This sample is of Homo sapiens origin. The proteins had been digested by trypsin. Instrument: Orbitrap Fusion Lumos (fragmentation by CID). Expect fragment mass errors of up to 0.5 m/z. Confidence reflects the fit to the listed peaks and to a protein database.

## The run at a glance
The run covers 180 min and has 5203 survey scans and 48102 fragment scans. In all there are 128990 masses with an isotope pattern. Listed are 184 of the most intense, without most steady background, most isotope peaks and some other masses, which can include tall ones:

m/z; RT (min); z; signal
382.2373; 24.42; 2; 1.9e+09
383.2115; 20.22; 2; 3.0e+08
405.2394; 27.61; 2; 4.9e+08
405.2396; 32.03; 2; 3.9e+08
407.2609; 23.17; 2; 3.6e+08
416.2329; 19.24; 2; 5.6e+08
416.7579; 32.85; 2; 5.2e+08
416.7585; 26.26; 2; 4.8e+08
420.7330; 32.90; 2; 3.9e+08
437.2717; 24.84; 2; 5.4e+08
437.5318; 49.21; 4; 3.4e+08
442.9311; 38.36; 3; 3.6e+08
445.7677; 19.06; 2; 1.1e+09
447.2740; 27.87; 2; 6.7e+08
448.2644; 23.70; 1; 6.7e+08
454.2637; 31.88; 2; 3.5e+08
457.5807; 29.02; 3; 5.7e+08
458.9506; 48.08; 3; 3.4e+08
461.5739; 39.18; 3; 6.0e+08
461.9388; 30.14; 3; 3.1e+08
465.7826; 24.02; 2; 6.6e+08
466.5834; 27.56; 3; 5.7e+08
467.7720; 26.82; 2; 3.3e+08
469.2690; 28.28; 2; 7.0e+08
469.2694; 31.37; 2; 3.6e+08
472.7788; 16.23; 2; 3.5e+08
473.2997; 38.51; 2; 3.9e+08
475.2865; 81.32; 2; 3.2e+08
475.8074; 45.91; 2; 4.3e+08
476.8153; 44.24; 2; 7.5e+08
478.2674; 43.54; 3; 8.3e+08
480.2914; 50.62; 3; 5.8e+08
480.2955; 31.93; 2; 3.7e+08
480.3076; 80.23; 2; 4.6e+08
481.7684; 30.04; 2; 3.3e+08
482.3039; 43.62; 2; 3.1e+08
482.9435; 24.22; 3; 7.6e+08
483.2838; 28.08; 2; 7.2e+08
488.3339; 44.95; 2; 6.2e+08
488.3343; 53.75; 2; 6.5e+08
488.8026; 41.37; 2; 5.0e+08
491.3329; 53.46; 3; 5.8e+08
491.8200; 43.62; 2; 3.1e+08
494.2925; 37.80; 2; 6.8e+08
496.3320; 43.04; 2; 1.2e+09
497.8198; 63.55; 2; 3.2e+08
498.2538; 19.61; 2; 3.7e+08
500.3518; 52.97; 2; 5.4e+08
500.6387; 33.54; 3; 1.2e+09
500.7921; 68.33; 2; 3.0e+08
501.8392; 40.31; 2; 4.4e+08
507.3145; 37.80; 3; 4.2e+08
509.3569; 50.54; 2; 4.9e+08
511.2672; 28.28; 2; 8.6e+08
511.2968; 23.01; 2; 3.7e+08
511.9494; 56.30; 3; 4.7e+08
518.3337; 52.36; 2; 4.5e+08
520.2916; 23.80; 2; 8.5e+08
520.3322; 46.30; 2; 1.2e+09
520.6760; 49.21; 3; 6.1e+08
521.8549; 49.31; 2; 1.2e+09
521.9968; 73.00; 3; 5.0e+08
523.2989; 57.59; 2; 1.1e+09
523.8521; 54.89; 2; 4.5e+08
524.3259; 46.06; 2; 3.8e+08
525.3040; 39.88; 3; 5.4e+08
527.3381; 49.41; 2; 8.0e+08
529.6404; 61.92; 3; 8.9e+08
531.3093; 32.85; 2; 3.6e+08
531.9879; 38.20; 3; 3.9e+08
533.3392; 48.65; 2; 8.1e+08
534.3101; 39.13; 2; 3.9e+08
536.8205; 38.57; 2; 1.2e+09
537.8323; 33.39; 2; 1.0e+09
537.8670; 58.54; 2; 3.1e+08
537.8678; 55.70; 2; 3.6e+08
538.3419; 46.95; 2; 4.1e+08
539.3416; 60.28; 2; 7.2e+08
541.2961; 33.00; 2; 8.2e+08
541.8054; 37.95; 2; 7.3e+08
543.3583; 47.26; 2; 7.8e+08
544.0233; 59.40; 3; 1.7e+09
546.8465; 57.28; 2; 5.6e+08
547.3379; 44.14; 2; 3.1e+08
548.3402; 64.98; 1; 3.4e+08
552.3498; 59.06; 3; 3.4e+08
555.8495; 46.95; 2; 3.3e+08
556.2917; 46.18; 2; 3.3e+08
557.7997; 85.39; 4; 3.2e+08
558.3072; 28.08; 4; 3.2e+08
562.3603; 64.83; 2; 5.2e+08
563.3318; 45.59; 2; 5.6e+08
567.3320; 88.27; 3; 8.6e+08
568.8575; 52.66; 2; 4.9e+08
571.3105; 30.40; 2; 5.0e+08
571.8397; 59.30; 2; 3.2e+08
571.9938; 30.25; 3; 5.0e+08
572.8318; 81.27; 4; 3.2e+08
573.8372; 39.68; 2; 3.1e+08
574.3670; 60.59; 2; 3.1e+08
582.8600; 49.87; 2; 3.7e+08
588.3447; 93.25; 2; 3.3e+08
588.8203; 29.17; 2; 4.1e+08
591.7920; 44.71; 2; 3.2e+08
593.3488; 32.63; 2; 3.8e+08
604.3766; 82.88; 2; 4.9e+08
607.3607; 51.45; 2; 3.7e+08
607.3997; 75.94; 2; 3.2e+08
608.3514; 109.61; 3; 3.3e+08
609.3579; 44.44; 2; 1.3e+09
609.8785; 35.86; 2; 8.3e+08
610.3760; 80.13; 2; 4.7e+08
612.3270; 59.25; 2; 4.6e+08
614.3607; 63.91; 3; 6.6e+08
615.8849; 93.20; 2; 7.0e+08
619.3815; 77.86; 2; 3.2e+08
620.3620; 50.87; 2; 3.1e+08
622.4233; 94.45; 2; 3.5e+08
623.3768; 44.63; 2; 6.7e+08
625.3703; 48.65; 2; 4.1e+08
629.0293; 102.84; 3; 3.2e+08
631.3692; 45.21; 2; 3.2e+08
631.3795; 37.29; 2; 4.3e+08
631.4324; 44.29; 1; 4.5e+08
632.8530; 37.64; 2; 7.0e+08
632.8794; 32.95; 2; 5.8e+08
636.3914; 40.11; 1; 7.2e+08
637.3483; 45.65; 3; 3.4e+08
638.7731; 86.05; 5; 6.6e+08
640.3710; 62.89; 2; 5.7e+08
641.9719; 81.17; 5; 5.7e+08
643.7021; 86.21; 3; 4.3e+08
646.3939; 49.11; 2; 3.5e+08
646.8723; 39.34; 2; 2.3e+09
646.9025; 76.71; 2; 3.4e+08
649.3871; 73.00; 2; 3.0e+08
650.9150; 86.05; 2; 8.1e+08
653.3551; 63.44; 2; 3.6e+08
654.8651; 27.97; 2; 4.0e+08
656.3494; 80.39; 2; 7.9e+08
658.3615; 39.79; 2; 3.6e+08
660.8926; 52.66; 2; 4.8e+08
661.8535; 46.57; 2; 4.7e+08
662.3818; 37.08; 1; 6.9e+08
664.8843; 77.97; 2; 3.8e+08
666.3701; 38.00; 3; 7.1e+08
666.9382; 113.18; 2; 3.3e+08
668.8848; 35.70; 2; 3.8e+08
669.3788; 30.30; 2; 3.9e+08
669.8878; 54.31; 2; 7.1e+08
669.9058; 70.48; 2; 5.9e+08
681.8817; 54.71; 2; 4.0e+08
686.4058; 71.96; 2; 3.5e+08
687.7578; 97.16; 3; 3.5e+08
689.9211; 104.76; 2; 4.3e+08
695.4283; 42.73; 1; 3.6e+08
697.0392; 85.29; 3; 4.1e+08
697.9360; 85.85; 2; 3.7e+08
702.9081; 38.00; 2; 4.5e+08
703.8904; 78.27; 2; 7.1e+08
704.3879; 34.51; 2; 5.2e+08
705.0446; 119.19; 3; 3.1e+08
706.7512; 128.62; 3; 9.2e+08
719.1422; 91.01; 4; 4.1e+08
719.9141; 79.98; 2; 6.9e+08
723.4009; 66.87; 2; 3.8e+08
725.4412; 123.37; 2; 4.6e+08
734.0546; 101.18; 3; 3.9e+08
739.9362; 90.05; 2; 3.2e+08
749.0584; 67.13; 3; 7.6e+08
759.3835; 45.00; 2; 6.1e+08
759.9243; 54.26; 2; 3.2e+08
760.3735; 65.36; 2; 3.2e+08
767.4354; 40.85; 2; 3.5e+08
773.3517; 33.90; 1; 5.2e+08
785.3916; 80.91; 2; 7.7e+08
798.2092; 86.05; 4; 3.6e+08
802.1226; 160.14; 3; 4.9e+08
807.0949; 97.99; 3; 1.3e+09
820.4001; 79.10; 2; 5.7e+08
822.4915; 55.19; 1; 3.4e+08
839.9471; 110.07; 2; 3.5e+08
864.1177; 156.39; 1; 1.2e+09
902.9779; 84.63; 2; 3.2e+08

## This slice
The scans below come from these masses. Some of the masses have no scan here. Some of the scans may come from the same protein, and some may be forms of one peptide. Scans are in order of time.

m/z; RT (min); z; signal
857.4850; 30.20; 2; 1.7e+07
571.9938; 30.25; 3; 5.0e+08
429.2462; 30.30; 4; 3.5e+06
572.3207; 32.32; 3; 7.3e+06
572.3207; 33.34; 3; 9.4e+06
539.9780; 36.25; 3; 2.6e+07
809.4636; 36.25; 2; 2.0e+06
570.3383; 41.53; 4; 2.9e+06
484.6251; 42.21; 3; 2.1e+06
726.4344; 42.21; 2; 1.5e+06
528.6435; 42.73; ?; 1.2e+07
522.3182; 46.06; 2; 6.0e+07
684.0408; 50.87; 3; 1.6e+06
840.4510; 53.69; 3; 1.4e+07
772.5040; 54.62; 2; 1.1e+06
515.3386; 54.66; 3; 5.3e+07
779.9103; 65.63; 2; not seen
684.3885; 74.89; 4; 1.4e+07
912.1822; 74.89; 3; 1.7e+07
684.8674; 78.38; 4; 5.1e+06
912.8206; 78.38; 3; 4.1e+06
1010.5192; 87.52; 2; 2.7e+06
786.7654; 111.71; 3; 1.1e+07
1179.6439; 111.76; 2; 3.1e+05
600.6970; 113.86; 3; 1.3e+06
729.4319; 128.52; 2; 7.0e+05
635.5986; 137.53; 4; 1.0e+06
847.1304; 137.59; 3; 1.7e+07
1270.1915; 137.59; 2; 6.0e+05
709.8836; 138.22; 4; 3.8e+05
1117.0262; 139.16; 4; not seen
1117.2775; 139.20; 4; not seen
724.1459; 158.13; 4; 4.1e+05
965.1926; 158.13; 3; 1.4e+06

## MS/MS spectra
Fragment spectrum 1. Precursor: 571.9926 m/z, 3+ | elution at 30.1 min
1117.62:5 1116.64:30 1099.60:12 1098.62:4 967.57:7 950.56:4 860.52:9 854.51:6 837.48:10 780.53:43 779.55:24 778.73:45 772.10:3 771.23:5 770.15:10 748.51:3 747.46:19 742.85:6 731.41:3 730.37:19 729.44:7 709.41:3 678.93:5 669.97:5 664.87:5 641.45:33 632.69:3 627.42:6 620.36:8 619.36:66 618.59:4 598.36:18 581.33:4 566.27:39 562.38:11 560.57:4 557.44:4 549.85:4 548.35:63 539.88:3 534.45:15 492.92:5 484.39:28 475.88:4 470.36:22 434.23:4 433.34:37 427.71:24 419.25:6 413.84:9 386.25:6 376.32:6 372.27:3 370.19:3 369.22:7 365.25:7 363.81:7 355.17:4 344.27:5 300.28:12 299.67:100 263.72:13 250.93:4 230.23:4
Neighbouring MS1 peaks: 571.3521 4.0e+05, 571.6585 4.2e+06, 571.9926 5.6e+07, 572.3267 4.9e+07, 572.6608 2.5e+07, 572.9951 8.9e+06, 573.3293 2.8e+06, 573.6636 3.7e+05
Putative IDs:
#1 (+229.16)-RPDQQLQGEGK(+229.16), probability 0.99
Peak labels: b3(2+) 299.67, b4(2+) 363.81, y1 376.32, b1 386.25, b5(2+) 427.71, y2 433.34, y2+i 434.23, b6(2+) 484.39, b7(2+) 548.35, y3 562.38, precursor-H2O(3+) 566.27, b3-NH3 581.33, b3 598.36, y4 619.36, y4+i 620.36, b9(2+) 641.45, y10(2+) 664.87, b10(2+) 669.97, b4-NH3 709.41, y5-H2O 729.44, y5-NH3 730.37, y5-NH3+i 731.41, y5 747.46, y5+i 748.51, b5-NH3 837.48, b5 854.51, y6 860.52, b6-NH3 950.56, b6 967.57, y8-H2O 1098.62, y8-NH3 1099.60, y8 1116.64, y8+i 1117.62

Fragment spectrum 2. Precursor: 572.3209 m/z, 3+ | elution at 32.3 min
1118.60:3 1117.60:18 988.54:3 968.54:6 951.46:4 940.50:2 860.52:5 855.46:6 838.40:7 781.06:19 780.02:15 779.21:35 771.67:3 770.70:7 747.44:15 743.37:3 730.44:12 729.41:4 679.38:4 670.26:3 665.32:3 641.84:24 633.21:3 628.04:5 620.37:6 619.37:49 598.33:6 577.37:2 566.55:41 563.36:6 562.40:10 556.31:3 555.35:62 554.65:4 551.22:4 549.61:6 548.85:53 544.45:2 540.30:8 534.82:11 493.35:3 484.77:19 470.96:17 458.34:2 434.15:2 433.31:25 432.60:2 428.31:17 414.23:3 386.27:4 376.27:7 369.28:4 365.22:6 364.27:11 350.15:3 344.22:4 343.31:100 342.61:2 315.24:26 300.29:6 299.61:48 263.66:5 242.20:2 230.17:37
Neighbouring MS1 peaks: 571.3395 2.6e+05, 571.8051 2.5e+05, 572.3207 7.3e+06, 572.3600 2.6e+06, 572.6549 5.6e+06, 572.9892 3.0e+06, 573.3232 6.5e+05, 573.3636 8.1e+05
Against scan 1, this peptide measures about 0.98 Da heavier. Recurring here: scan 1's b10(2+), y1, y2, y3, y4, y5, y6 and y10(2+).
Putative IDs:
#1 (+229.16)-RPDQ(+0.98)QLQGEGK(+229.16), probability 0.95
Peak labels: b2(2+) 242.20, b3(2+) 299.61, b4(2+) 364.27, y1 376.27, b1 386.27, b5(2+) 428.31, y2 433.31, y2+i 434.15, b6(2+) 484.77, b7(2+) 548.85, y3 562.40, precursor-H2O(3+) 566.55, b8(2+) 577.37, b3 598.33, y4 619.37, y4+i 620.37, b9(2+) 641.84, y10(2+) 665.32, b10(2+) 670.26, y5-H2O 729.41, y5-NH3 730.44, y5 747.44, b5-NH3 838.40, b5 855.46, y6 860.52, b6 968.54, y7 988.54, y8 1117.60, y8+i 1118.60

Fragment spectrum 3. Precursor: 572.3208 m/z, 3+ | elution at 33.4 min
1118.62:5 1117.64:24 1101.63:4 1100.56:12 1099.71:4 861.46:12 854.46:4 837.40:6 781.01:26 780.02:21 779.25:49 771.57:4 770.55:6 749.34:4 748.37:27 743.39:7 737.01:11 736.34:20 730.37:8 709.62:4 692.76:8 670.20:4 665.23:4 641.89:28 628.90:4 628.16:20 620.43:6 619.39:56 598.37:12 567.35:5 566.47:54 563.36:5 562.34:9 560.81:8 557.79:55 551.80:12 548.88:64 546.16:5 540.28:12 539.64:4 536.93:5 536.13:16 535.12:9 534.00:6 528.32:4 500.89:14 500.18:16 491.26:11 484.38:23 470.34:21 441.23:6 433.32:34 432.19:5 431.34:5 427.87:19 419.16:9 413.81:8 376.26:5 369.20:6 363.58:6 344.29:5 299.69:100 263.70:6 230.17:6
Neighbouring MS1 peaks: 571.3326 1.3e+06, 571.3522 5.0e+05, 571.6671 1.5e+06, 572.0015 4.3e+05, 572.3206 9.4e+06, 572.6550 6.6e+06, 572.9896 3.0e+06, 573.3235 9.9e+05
The same precursor as scan 2. A modification may sit on another residue here, which would move the fragments between the two sites. The peaks in common include scan 2's b6(2+), b7(2+), b9(2+), y1, y2, y3, y4 and y8.
Putative IDs:
#1 (+229.16)-RPDQQLQ(+0.98)GEGK(+229.16), probability 0.99
Peak labels: b3(2+) 299.69, y1 376.26, b5(2+) 427.87, y6(2+) 431.34, y2 433.32, b6(2+) 484.38, b7-NH3(2+) or b7-H2O(2+) 540.28, b7(2+) 548.88, y3 562.34, precursor-H2O(3+) 566.47, b3 598.37, y4 619.39, y4+i 620.43, b9(2+) 641.89, y5-H2O 730.37, y5 748.37, y5+i 749.34, b5 854.46, y6 861.46, y8-NH3 1100.56, y8-NH3+i 1101.63, y8 1117.64, y8+i 1118.62

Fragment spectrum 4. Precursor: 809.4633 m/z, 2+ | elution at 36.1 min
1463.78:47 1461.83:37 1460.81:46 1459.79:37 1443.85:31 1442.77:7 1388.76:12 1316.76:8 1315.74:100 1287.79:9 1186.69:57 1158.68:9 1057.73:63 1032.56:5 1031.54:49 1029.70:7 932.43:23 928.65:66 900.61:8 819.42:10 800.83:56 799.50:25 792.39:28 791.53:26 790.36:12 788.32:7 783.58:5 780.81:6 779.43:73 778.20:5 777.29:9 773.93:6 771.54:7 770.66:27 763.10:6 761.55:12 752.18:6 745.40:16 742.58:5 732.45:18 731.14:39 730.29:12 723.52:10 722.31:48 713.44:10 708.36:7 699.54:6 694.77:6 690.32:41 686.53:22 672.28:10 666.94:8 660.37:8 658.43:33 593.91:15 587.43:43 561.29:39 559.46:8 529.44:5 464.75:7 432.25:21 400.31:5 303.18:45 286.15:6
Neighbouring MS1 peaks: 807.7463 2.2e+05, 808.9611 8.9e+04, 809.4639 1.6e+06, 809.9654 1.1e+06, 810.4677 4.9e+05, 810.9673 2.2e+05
Putative IDs:
#1 (+229.16)-K(+229.16)VLEEEEQR, probability 0.99
Peak labels: y2-NH3 286.15, y2 303.18, y3 432.25, b5(2+) 529.44, a1 559.46, y4 561.29, b1 587.43, b6(2+) 593.91, a2 or b7(2+) 658.43, y5-H2O 672.28, b2 686.53, y5 690.32, b3 799.50, precursor-H2O(2+) 800.83, y6 819.42, a4 900.61, b4 928.65, y7 932.43, a5 1029.70, y8 1031.54, y8+i 1032.56, b5 1057.73, a6 1158.68, b6 1186.69, a7 1287.79, b7 1315.74, b7+i 1316.76, b8 1443.85

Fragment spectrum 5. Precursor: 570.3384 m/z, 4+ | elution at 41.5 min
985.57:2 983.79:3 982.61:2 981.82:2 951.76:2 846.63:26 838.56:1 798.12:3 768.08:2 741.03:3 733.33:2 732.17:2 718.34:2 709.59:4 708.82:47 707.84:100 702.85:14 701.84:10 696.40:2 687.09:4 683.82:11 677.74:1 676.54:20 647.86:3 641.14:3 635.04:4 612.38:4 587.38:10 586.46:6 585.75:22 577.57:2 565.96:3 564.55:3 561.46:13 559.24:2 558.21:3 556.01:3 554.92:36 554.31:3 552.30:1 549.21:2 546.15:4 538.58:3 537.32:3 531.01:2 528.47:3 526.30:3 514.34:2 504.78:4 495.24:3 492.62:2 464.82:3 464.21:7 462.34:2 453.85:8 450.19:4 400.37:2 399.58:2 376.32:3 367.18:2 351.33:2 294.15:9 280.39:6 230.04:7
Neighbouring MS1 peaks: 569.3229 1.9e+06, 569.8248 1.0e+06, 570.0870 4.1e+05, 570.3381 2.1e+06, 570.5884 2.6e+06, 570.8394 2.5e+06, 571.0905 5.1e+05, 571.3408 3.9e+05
Putative IDs:
#1 (+229.16)-K(+229.16)PNEGADGQW(+3.99)K(+229.16)K(+229.16), probability 0.90
Peak labels: b1(2+) 294.15, y1 376.32, b6(2+) 528.47, y5(2+) 554.92, b7(2+) 585.75, b1 587.38, y6(2+) 612.38, y7(2+) 647.86, y8(2+) 676.54, y9(2+) 741.03, y10(2+) 798.12, y11(2+) 846.63

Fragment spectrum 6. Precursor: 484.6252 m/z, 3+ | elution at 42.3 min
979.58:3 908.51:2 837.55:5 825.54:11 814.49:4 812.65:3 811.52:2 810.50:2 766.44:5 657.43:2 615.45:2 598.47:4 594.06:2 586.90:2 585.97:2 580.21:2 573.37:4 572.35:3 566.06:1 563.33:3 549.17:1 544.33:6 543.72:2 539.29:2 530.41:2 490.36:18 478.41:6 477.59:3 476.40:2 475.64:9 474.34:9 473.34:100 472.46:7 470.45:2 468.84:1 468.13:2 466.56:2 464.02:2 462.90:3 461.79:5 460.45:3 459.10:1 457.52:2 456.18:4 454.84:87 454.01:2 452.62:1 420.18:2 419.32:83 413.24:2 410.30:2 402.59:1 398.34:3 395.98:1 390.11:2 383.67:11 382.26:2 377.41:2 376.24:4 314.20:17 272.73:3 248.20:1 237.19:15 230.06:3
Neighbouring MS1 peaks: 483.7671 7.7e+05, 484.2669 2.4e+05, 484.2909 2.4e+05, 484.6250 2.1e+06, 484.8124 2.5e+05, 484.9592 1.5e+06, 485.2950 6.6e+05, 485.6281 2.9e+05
Putative IDs:
#1 (+229.16)-PAEAPAAAAPK(+229.16), probability 0.99
Peak labels: y2(2+) 237.19, y3(2+) 272.73, y1 376.24, b6(2+) 383.67, b2 398.34, b7(2+) 419.32, b8(2+) 454.84, y2 473.34, y2+i 474.34, b9(2+) 490.36, y3 544.33, y10(2+) 563.33, b6 766.44, b8 908.51, b9 979.58

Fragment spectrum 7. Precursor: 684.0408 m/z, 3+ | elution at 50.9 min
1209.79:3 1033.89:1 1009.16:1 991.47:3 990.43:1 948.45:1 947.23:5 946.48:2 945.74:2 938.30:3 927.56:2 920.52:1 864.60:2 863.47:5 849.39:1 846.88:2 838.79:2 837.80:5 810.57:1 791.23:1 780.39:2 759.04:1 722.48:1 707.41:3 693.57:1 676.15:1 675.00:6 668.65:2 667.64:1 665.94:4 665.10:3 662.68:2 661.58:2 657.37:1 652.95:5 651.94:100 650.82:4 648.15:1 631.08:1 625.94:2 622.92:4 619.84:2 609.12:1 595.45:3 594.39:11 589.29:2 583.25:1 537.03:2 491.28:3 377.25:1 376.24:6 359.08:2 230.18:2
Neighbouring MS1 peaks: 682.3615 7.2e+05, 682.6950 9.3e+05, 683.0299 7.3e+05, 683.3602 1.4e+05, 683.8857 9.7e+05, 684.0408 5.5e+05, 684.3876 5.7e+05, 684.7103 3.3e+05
Putative IDs:
#1 (+229.16)-QK(+229.16)MPEDGLSDDK(+229.16), probability 0.99
Peak labels: y1 376.24, y1+i 377.25, y2 491.28, y3-NH3 589.29, b6(2+) 594.39, b7(2+) 622.92, y10(2+) 668.65, b10(2+) 780.39, y6 863.47, y6+i 864.60

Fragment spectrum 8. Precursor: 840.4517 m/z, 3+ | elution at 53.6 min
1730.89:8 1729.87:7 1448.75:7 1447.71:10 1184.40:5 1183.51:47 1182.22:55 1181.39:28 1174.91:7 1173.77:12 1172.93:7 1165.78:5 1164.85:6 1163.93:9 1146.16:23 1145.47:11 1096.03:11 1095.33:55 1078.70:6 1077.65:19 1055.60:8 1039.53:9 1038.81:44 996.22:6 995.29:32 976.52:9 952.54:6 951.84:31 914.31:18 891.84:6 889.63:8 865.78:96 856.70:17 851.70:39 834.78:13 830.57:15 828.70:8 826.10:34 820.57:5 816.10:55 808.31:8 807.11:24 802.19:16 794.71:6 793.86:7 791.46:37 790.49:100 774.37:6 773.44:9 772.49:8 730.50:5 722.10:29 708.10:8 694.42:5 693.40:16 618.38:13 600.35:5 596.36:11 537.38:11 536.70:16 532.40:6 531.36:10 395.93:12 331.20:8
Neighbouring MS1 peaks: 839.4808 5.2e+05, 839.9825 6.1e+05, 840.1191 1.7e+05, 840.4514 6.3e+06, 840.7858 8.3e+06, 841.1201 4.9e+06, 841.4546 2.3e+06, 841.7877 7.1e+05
Putative IDs:
#1 (+229.16)-TLSSPSNRPSGETSVPPPPAVGR, probability 0.99
Peak labels: y3 or b1 331.20, y8(2+) 395.93, b3 531.36, b8(2+) 536.70, y6 596.36, b4-H2O 600.35, b4 618.38, y7 693.40, y7+i 694.42, b12(2+) 722.10, y22(3+) 730.50, y8-NH3 773.44, y8-NH3+i 774.37, y8 790.49, y8+i 791.46, b14-H2O(2+) 807.11, b14(2+) 816.10, precursor-H2O(3+) 834.78, b15-H2O(2+) 856.70, b15(2+) 865.78, y9 889.63, b16(2+) 914.31, y19(2+) 951.84, y10 976.52, y20(2+) 995.29, y21(2+) 1038.81, b8-NH3 1055.60, y11 1077.65, y11+i 1078.70, b20(2+) or y22(2+) 1095.33, y15 1447.71, y15+i 1448.75, b15 1729.87, b15+i 1730.89

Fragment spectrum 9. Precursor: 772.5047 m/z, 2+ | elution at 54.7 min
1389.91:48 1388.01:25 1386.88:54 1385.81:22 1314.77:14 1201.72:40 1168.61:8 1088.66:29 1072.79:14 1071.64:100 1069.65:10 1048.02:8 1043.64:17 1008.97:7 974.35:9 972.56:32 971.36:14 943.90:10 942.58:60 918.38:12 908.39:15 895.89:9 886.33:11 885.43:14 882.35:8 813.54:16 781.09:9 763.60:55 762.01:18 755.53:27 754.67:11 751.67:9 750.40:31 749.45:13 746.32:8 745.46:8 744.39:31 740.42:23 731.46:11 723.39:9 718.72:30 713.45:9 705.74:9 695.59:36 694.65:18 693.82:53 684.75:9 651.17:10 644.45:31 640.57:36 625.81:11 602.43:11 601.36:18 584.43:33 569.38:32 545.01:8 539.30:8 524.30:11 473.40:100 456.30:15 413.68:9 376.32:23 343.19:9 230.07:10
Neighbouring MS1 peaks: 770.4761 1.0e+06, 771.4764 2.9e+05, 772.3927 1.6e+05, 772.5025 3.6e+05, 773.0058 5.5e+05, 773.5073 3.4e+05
Putative IDs:
#1 (+229.16)-ILK(+229.16)EEPK(+229.16), probability 0.99
Peak labels: b1 343.19, y1 376.32, b2 456.30, y2 473.40, y5(2+) 545.01, y6(2+) 601.36, y4 731.46, precursor-H2O(2+) 763.60, b3 813.54, b4 942.58, a5 1043.64, b5 1071.64, b5+i 1072.79, y5 1088.66, b6 1168.61, y6 1201.72

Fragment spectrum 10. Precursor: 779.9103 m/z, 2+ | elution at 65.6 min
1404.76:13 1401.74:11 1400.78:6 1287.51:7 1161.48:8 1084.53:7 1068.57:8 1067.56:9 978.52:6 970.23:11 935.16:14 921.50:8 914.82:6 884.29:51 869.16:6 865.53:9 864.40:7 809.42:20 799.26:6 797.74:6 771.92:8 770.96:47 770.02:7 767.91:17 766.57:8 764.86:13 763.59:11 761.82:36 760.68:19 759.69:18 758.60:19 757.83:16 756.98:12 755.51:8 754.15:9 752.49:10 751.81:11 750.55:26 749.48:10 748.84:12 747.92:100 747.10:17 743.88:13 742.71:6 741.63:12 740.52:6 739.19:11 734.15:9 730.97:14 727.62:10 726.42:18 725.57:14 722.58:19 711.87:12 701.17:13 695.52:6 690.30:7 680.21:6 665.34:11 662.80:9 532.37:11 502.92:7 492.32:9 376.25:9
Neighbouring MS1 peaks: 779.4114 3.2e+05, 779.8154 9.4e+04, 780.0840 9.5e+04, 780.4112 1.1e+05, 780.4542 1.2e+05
Putative IDs:
#1 (+229.16)-FN(+0.98)EENYGVK(+229.16), probability 0.75
Peak labels: y1 376.25, b2 492.32, y3 532.37, y4 695.52, precursor-H2O(2+) 770.96, y5 809.42, b5 864.40, y6-NH3 921.50, y7 1067.56, b7 1084.53

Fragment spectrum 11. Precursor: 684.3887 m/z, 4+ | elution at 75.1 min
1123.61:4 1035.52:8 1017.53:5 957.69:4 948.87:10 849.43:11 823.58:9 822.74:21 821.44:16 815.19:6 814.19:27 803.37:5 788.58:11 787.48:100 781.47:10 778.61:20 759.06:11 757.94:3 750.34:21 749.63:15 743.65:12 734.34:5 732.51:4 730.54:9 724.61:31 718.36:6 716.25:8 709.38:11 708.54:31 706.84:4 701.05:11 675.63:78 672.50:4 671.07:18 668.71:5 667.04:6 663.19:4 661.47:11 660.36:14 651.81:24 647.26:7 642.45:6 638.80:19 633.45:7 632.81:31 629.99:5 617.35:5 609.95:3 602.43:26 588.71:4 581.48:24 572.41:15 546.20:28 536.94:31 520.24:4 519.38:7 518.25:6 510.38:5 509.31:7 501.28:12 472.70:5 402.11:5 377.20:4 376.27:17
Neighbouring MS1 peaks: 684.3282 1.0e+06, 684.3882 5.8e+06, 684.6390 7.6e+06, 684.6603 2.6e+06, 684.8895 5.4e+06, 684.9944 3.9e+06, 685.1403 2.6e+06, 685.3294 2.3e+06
Putative IDs:
#1 (+229.16)-GNVFSSPTAAGTPNK(+229.16)ETAGLK(+229.16), probability 0.99
Peak labels: y1 376.27, y1+i 377.20, y3 546.20, b10-H2O(2+) 572.41, b10(2+) 581.48, b11(2+) 609.95, y4 617.35, y15(3+) 638.80, b4 647.26, b12(2+) 660.36, y9(2+) or b13(2+) 708.54, y5 718.36, b5 734.34, y10(2+) 759.06, y11(2+) 787.48, b6-H2O 803.37, y12-H2O(2+) 814.19, b6 821.44, y15(2+) 957.69, b19(2+) 1123.61

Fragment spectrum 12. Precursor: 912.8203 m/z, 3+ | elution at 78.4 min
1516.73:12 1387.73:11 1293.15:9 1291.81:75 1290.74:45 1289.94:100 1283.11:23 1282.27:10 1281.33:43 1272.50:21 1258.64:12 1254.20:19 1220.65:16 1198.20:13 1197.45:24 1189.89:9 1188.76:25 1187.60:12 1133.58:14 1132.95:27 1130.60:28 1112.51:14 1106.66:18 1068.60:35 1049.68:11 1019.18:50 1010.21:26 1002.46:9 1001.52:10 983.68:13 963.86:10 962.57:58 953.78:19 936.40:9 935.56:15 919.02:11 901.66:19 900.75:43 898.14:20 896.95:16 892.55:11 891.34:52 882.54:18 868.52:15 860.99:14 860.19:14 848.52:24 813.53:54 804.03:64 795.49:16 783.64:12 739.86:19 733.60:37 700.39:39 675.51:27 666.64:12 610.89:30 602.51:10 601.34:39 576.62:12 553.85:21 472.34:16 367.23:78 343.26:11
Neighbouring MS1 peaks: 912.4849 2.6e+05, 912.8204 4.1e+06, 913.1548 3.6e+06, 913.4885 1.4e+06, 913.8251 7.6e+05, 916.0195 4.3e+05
Putative IDs:
#1 (+229.16)-LEEVLSTEGAEENGNSDK(+229.16)K(+229.16), probability 0.99
Peak labels: b1 343.26, y2(2+) 367.23, b2 472.34, y6(2+) 553.85, b3 601.34, b3+i 602.51, y7(2+) 610.89, y8(2+) 675.51, b4 700.39, y2 733.60, y9(2+) 739.86, y11(2+) 804.03, b5 813.53, y3 848.52, y12(2+) 868.52, b6-H2O 882.54, y13(2+) 919.02, y4 935.56, y4+i 936.40, y14(2+) 962.57, b7 1001.52, y15-H2O(2+) 1010.21, y15(2+) 1019.18, y5 1049.68, y16(2+) 1068.60, y6 1106.66, b8-H2O 1112.51, b8 1130.60, y17(2+) 1132.95, b9 1187.60, y18-H2O(2+) 1188.76, y7 1220.65, b10 1258.64, b11 1387.73, b12 1516.73

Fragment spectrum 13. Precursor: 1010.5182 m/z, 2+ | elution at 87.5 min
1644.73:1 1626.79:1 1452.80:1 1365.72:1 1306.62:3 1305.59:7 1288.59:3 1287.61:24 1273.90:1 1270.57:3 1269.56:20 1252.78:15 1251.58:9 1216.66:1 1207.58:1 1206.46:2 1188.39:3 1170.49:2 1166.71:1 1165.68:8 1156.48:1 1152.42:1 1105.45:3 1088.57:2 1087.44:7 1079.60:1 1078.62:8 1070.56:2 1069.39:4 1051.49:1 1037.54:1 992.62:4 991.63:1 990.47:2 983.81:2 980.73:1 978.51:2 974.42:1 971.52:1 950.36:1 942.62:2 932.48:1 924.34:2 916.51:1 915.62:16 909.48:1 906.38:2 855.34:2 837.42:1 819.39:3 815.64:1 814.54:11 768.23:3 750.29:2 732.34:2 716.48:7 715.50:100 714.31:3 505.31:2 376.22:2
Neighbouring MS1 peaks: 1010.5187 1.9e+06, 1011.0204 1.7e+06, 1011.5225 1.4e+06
Putative IDs:
#1 TTYDSSLSSYTVPLEK(+229.16), probability 0.99
Peak labels: y1 376.22, y2 505.31, y4 715.50, y4+i 716.48, b7-H2O 750.29, b7 768.23, y5 814.54, y5+i 815.64, b8 855.34, y6 915.62, y6+i 916.51, y7 1078.62, y7+i 1079.60, b10-H2O 1087.44, b10-H2O+i 1088.57, b10 1105.45, y8 1165.68, y8+i 1166.71, b11-H2O 1188.39, b11 1206.46, b11+i 1207.58, y9 1252.78, b12-H2O 1287.61, b12 1305.59, b12+i 1306.62, b15 1644.73

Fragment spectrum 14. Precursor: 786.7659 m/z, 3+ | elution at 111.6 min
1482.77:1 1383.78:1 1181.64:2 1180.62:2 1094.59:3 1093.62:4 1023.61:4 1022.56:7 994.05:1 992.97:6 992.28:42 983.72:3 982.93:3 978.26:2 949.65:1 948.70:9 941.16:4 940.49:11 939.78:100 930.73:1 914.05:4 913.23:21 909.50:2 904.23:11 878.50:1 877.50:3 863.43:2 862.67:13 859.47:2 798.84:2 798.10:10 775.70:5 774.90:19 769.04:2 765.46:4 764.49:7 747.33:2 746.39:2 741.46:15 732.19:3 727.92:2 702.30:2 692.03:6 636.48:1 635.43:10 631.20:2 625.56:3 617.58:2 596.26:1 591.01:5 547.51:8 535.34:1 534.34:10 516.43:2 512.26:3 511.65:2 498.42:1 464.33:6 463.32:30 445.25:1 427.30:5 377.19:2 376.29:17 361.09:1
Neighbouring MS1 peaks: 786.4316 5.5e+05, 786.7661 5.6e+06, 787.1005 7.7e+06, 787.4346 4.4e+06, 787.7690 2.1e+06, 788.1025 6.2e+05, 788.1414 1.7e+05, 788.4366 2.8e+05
Putative IDs:
#1 (+229.16)-GPPIEDAIASSDVLETASK(+229.16), probability 0.99
Peak labels: y1 376.29, y1+i 377.19, y2 463.32, y2+i 464.33, y3 534.34, y3+i 535.34, b9(2+) 547.51, b10(2+) 591.01, b11-H2O(2+) 625.56, y4 635.43, y4+i 636.48, b12(2+) 692.03, b13(2+) 741.46, y5-H2O 746.39, y5-NH3 747.33, y5 764.49, y5+i 765.46, b14(2+) 798.10, b15(2+) 862.67, y6 877.50, y6+i 878.50, b16-H2O(2+) 904.23, b7 909.50, b16(2+) 913.23, y16(2+) 939.78, b17(2+) 948.70, b18-H2O(2+) 982.93, b18(2+) 992.28, b8 1022.56, b8+i 1023.61, b9 1093.62, b9+i 1094.59, b10 1180.62, b10+i 1181.64

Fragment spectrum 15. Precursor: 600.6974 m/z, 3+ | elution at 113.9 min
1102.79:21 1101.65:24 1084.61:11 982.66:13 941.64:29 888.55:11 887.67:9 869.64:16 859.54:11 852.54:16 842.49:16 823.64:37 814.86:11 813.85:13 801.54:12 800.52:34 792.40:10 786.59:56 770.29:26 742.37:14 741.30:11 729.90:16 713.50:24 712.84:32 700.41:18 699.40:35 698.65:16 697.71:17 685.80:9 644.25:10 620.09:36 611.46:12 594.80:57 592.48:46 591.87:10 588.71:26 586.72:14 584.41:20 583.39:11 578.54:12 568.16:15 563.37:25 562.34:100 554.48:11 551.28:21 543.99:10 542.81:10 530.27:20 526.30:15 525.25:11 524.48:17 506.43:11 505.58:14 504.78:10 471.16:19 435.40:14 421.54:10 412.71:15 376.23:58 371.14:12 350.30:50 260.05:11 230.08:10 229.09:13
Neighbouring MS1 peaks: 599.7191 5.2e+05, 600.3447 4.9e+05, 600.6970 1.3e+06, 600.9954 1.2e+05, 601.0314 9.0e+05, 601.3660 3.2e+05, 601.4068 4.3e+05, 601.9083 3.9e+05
Putative IDs:
#1 (+229.16)-LAVLSSSLTHWK(+229.16), probability 0.99
Peak labels: y3(2+) 350.30, y1 376.23, b7-H2O(2+) 435.40, b9(2+) 551.28, y2 562.34, y2+i 563.37, precursor-H2O(3+) 594.80, b10(2+) 620.09, y3 699.40, y3+i 700.41, b11(2+) 712.84, b5 713.50, y11(2+) 729.90, y4 or b6 800.52, b7 887.67, b9 1101.65, b9+i 1102.79

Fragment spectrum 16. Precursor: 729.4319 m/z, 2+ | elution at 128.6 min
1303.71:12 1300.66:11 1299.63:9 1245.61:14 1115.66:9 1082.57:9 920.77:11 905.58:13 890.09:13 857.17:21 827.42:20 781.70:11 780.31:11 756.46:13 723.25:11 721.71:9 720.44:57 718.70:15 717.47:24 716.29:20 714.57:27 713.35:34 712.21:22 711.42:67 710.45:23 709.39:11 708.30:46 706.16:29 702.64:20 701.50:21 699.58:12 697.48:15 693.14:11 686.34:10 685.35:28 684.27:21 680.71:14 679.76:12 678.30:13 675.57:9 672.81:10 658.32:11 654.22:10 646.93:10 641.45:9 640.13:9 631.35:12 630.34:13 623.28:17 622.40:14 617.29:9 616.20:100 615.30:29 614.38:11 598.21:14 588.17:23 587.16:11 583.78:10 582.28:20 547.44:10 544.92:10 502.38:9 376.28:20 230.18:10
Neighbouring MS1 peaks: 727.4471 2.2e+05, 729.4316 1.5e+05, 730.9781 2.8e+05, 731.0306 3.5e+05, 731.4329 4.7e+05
Putative IDs:
#1 (+229.16)-LGFMSAFVK(+229.16), probability 0.80
Peak labels: y1 376.28, b3 547.44, y3 622.40, b4 678.30, precursor-H2O(2+) 720.44, y5 780.31, b8 1082.57, y8 1115.66

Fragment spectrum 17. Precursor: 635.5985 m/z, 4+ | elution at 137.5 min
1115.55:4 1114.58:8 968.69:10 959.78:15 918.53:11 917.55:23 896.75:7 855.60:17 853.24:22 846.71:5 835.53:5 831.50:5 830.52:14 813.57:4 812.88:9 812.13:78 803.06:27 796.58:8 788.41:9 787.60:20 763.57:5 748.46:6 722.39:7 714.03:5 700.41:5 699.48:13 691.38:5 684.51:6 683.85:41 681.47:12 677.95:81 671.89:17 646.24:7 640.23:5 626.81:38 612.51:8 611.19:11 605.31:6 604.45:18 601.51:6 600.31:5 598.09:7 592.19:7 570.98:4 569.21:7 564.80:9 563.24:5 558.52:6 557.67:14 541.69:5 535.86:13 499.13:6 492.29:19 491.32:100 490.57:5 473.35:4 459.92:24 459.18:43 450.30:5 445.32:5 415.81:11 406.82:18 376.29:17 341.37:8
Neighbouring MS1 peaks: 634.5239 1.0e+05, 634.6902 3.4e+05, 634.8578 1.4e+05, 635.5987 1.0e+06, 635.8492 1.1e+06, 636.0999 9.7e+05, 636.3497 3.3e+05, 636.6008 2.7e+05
Putative IDs:
#1 (+229.16)-VVALSMSPVDDTFISGSLDK(+229.16), probability 0.99
Peak labels: y1 376.29, b6(2+) 415.81, y2-H2O 473.35, y2 491.32, y2+i 492.29, y3 604.45, y3+i 605.31, b4 612.51, b5-H2O 681.47, y4 691.38, b5 699.48, b5+i 700.41, y5 748.46, y12(2+) 763.57, b13-H2O(2+) 787.60, b13(2+) 796.58, y13-H2O(2+) 803.06, y13(2+) 812.13, b6 830.52, b6+i 831.50, y6 835.53, b14(2+) 853.24, y14(2+) 855.60, b7 917.55, b7+i 918.53, b17(2+) 968.69

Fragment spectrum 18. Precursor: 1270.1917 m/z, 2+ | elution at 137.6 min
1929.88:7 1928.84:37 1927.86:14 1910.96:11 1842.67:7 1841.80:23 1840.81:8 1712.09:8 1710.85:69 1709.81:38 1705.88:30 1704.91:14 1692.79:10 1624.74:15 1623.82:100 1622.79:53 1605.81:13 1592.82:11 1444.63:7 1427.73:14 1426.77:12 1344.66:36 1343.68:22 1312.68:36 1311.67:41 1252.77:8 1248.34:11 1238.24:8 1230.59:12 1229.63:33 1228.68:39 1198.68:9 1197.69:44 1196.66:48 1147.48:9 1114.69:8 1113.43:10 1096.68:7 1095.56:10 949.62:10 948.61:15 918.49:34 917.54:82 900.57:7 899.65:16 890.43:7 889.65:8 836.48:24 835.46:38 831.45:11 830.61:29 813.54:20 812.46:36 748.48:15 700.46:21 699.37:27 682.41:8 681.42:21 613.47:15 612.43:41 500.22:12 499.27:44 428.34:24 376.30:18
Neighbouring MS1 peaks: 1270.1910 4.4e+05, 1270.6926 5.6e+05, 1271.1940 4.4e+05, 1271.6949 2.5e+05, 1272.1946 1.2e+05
The same neutral mass as scan 17, at another charge and at about the same time. Shared peaks include scan 17's b4, b5, b6, b7, y1, y5 and y6.
Putative IDs:
#1 (+229.16)-VVALSMSPVDDTFISGSLDK(+229.16), probability 0.99
Peak labels: y1 376.30, b2 428.34, b3 499.27, b3+i 500.22, b4 612.43, b4+i 613.47, b5-H2O 681.42, b5 699.37, y5 748.48, b6 830.61, b6+i 831.45, y6 835.46, y6+i 836.48, a7 889.65, b7-H2O 899.65, b7-H2O+i 900.57, b7 917.54, b7+i 918.49, y7 948.61, y7+i 949.62, y8 or b9-H2O 1095.56, y9 1196.66, y9+i 1197.69, b10 1228.68, b10+i 1229.63, y10 1311.67, y10+i 1312.68, b11 1343.68, y11 or b12-H2O 1426.77, b12 1444.63, y13-NH3 1605.81, y13 1622.79, y14-NH3 1692.79, b14 1704.91, y14 1709.81, y15 1840.81, y16-NH3 1910.96, y16 1927.86

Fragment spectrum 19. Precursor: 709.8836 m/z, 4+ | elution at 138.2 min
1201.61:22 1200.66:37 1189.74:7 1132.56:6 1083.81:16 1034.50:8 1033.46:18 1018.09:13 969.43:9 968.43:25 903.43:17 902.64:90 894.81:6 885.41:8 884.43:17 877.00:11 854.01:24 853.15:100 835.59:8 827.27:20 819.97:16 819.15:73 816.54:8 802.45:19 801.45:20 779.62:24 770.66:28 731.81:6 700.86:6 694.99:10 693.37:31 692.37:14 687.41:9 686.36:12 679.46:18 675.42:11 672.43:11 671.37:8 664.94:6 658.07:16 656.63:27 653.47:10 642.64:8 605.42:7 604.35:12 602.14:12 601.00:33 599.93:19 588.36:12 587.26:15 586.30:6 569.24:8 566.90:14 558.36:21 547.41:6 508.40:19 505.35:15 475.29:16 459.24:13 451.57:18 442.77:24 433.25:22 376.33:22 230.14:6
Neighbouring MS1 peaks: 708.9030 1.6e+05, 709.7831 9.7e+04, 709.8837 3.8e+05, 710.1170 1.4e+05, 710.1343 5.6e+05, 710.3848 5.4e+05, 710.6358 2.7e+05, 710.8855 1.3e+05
Putative IDs:
#1 (+229.16)-EDIVDTMVFK(+229.16)PSDVMLVHFR, probability 0.99
Peak labels: y3(2+) 230.14, y3 459.24, y4 558.36, b3 587.26, y10(2+) 601.00, y5-H2O 653.47, y5 671.37, b4 686.36, y11-H2O(2+) 770.66, y11(2+) 779.62, b5 801.45, y6 802.45, b10(2+) 819.15, y12(2+) 853.15, b6-H2O or y7-NH3 884.43, y13(2+) or b6 902.64, b13(2+) or y14(2+) 968.43, b14(2+) 1018.09, b7 1033.46, b7+i 1034.50, b15(2+) 1083.81, b8 1132.56, b17(2+) 1189.74, y10 1200.66, y10+i 1201.61

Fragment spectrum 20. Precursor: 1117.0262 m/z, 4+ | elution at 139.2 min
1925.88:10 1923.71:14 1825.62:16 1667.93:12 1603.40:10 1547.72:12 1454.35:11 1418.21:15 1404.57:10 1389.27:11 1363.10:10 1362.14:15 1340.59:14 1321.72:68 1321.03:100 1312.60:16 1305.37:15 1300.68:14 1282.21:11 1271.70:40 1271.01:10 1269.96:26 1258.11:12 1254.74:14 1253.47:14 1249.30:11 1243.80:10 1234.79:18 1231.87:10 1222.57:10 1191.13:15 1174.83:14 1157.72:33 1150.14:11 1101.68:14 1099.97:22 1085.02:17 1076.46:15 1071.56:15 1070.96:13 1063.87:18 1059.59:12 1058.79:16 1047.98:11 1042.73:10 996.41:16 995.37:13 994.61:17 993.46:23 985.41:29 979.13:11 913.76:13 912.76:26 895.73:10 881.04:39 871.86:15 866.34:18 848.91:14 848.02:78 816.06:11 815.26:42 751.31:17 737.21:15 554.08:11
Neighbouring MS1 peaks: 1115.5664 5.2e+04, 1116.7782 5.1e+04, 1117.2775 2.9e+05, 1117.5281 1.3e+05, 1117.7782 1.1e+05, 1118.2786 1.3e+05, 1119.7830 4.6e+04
Putative IDs:
#1 (+229.16)-NPLPNIDHELQELLIDRGEDVPSEEEEEEENGFEDR as its M+1 isotope, probability 0.95
Peak labels: y6 737.21, b12(2+) 815.26, b20(3+) 848.02, y7 866.34, b21(3+) 881.04, b24(3+) or b15(2+) 985.41, b7 993.46, b7+i 994.61, b16(2+) 1042.73, b28(3+) or y29(3+) 1157.72, y20(2+) 1191.13, y10 1253.47, y22(2+) 1305.37, b21(2+) 1321.03, y24(2+) 1418.21, y27(2+) 1603.40, y28(2+) 1667.93, y16 1923.71

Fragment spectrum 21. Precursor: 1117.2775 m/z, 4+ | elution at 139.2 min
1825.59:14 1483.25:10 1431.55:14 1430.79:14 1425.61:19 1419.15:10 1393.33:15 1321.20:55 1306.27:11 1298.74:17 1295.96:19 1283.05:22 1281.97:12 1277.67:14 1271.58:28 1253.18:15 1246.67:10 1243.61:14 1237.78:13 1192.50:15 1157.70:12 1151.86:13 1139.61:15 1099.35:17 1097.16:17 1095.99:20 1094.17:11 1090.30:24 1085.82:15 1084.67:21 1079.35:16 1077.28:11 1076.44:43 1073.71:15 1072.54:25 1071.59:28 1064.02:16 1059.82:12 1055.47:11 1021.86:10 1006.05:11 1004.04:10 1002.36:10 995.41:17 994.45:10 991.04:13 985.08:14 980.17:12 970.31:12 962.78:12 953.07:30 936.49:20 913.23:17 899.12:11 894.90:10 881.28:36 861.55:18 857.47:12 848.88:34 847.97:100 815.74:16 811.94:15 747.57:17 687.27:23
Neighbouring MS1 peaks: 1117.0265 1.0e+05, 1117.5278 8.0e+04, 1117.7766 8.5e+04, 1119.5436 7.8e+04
Putative IDs: unknown

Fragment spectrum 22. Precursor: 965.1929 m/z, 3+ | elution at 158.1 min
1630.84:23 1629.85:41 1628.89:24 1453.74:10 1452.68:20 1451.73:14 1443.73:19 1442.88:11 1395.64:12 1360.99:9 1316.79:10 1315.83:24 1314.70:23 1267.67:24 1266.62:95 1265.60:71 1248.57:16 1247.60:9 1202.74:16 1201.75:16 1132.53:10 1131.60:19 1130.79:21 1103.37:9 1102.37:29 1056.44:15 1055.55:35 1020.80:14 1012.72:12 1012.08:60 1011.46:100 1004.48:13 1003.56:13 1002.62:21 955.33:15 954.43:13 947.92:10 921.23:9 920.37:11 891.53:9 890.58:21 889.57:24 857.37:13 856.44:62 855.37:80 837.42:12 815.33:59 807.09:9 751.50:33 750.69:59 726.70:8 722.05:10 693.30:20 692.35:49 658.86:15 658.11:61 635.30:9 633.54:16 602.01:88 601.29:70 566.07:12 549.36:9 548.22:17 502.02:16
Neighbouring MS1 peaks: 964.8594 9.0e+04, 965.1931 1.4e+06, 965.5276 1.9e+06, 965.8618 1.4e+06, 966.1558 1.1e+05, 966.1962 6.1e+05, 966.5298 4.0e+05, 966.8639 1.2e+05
Putative IDs:
#1 (+229.16)-VVSNFILQALQGEPLTVYGSGSQTR, probability 0.99
Peak labels: y5 548.22, y12(2+) 633.54, y6 635.30, b10(2+) 658.11, y7 692.35, y7+i 693.30, y14(2+) 726.70, b12(2+) 750.69, b13(2+) 815.33, y8-H2O 837.42, y8 855.37, b6 889.57, b15(2+) 920.37, y9 954.43, b7 1002.62, b7+i 1003.56, y10 1055.55, y10+i 1056.44, b9 1201.75, y12-H2O 1247.60, y12-NH3 1248.57, y12 1265.60, b10 1314.70, b11 1442.88, y14 1451.73, b13 1628.89

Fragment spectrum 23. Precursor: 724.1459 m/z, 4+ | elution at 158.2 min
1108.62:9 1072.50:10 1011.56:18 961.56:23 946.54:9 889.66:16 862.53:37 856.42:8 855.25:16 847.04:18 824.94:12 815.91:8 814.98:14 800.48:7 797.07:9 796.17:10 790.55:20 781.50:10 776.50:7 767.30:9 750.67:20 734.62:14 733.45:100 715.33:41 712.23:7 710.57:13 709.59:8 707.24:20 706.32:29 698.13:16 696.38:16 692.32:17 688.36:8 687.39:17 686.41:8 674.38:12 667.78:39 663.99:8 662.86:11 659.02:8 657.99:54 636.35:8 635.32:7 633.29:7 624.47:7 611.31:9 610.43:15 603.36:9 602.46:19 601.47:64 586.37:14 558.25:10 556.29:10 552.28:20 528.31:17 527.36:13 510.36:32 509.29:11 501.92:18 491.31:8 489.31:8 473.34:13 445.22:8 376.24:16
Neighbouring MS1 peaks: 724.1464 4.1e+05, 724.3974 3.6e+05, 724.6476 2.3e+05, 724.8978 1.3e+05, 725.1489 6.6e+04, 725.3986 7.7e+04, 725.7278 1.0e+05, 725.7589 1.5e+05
The same neutral mass as scan 22, at another charge and at about the same time. The peaks in common include scan 22's b6, b10(2+), b12(2+), b13(2+), y6, y7, y8 and y12(2+).
Putative IDs:
#1 (+229.16)-VVSNFILQALQGEPLTVYGSGSQTR, probability 0.99
Peak labels: b6(2+) 445.22, y4 491.31, b9(2+) or a4 601.47, y12-H2O(2+) 624.47, y12(2+) 633.29, y6 635.32, b10(2+) 657.99, y7 692.32, y13(2+) 698.13, b12(2+) 750.67, b5 776.50, y15(2+) 790.55, b13(2+) 814.98, y16(2+) 847.04, y8 855.25, y8+i 856.42, b6 889.66, y18(2+) 946.54

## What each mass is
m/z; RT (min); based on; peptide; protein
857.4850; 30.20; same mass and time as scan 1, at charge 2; (+229.16)-RPDQQLQGEGK(+229.16); SERBP1
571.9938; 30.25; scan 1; (+229.16)-RPDQQLQGEGK(+229.16); SERBP1
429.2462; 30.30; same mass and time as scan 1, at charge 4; (+229.16)-RPDQQLQGEGK(+229.16); SERBP1
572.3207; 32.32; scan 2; (+229.16)-RPDQ(+0.98)QLQGEGK(+229.16); SERBP1
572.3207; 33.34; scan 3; (+229.16)-RPDQQLQ(+0.98)GEGK(+229.16); SERBP1
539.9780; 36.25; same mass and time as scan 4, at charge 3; (+229.16)-K(+229.16)VLEEEEQR; CALD1
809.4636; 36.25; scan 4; (+229.16)-K(+229.16)VLEEEEQR; CALD1
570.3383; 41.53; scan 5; (+229.16)-K(+229.16)PNEGADGQW(+3.99)K(+229.16)K(+229.16); SERBP1
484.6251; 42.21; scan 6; (+229.16)-PAEAPAAAAPK(+229.16); DLST
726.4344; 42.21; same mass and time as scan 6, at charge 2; (+229.16)-PAEAPAAAAPK(+229.16); DLST
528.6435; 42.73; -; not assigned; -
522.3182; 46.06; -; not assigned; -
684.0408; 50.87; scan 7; (+229.16)-QK(+229.16)MPEDGLSDDK(+229.16); CALD1
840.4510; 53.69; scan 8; (+229.16)-TLSSPSNRPSGETSVPPPPAVGR; ATXN2L
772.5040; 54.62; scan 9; (+229.16)-ILK(+229.16)EEPK(+229.16); ATXN2L
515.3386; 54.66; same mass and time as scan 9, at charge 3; (+229.16)-ILK(+229.16)EEPK(+229.16); ATXN2L
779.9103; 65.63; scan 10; (+229.16)-FN(+0.98)EENYGVK(+229.16) (uncertain); ATXN2L, if the peptide is right
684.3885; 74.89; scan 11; (+229.16)-GNVFSSPTAAGTPNK(+229.16)ETAGLK(+229.16); CALD1
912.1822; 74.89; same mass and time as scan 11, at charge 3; (+229.16)-GNVFSSPTAAGTPNK(+229.16)ETAGLK(+229.16); CALD1
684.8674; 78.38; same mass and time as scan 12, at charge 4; (+229.16)-LEEVLSTEGAEENGNSDK(+229.16)K(+229.16); PPM1G
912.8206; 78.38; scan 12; (+229.16)-LEEVLSTEGAEENGNSDK(+229.16)K(+229.16); PPM1G
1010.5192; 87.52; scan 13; TTYDSSLSSYTVPLEK(+229.16); ATXN2L
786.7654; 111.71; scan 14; (+229.16)-GPPIEDAIASSDVLETASK(+229.16); HBS1L
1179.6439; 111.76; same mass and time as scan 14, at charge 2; (+229.16)-GPPIEDAIASSDVLETASK(+229.16); HBS1L
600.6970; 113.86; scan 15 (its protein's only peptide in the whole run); (+229.16)-LAVLSSSLTHWK(+229.16); LAMTOR1 (rests on one peptide)
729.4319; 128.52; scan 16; (+229.16)-LGFMSAFVK(+229.16) (uncertain); DLST, if the peptide is right
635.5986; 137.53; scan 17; (+229.16)-VVALSMSPVDDTFISGSLDK(+229.16); WDR82
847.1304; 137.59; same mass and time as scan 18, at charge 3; (+229.16)-VVALSMSPVDDTFISGSLDK(+229.16); WDR82
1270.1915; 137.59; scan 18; (+229.16)-VVALSMSPVDDTFISGSLDK(+229.16); WDR82
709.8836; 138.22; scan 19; (+229.16)-EDIVDTMVFK(+229.16)PSDVMLVHFR; ATXN2L
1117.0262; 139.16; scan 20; (+229.16)-NPLPNIDHELQELLIDRGEDVPSEEEEEEENGFEDR as its M+1 isotope; NOB1
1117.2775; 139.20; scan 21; not assigned; -
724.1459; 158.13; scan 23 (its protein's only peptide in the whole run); (+229.16)-VVSNFILQALQGEPLTVYGSGSQTR; UXS1 (rests on one peptide)
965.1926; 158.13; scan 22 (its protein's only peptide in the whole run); (+229.16)-VVSNFILQALQGEPLTVYGSGSQTR; UXS1 (rests on one peptide)

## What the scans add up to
- Scans 1, 2, 3 and 5: 2 peptides of SERPINE1 mRNA-binding protein 1 (SERBP1, Q8NC51). These scans cover residues 112-122 and 310-321 of its 408 residues.
- Scans 4, 7 and 11: 3 peptides of Caldesmon (CALD1, Q05682). These scans cover residues 577-585, 620-631 and 719-739 of its 793 residues.
- Scans 8, 9, 13 and 19: 4 peptides of Ataxin-2-like protein (ATXN2L, Q8WWM7). These scans cover residues 177-196, 268-283, 421-443 and 571-577 of its 1075 residues. Scan 10 may belong here too.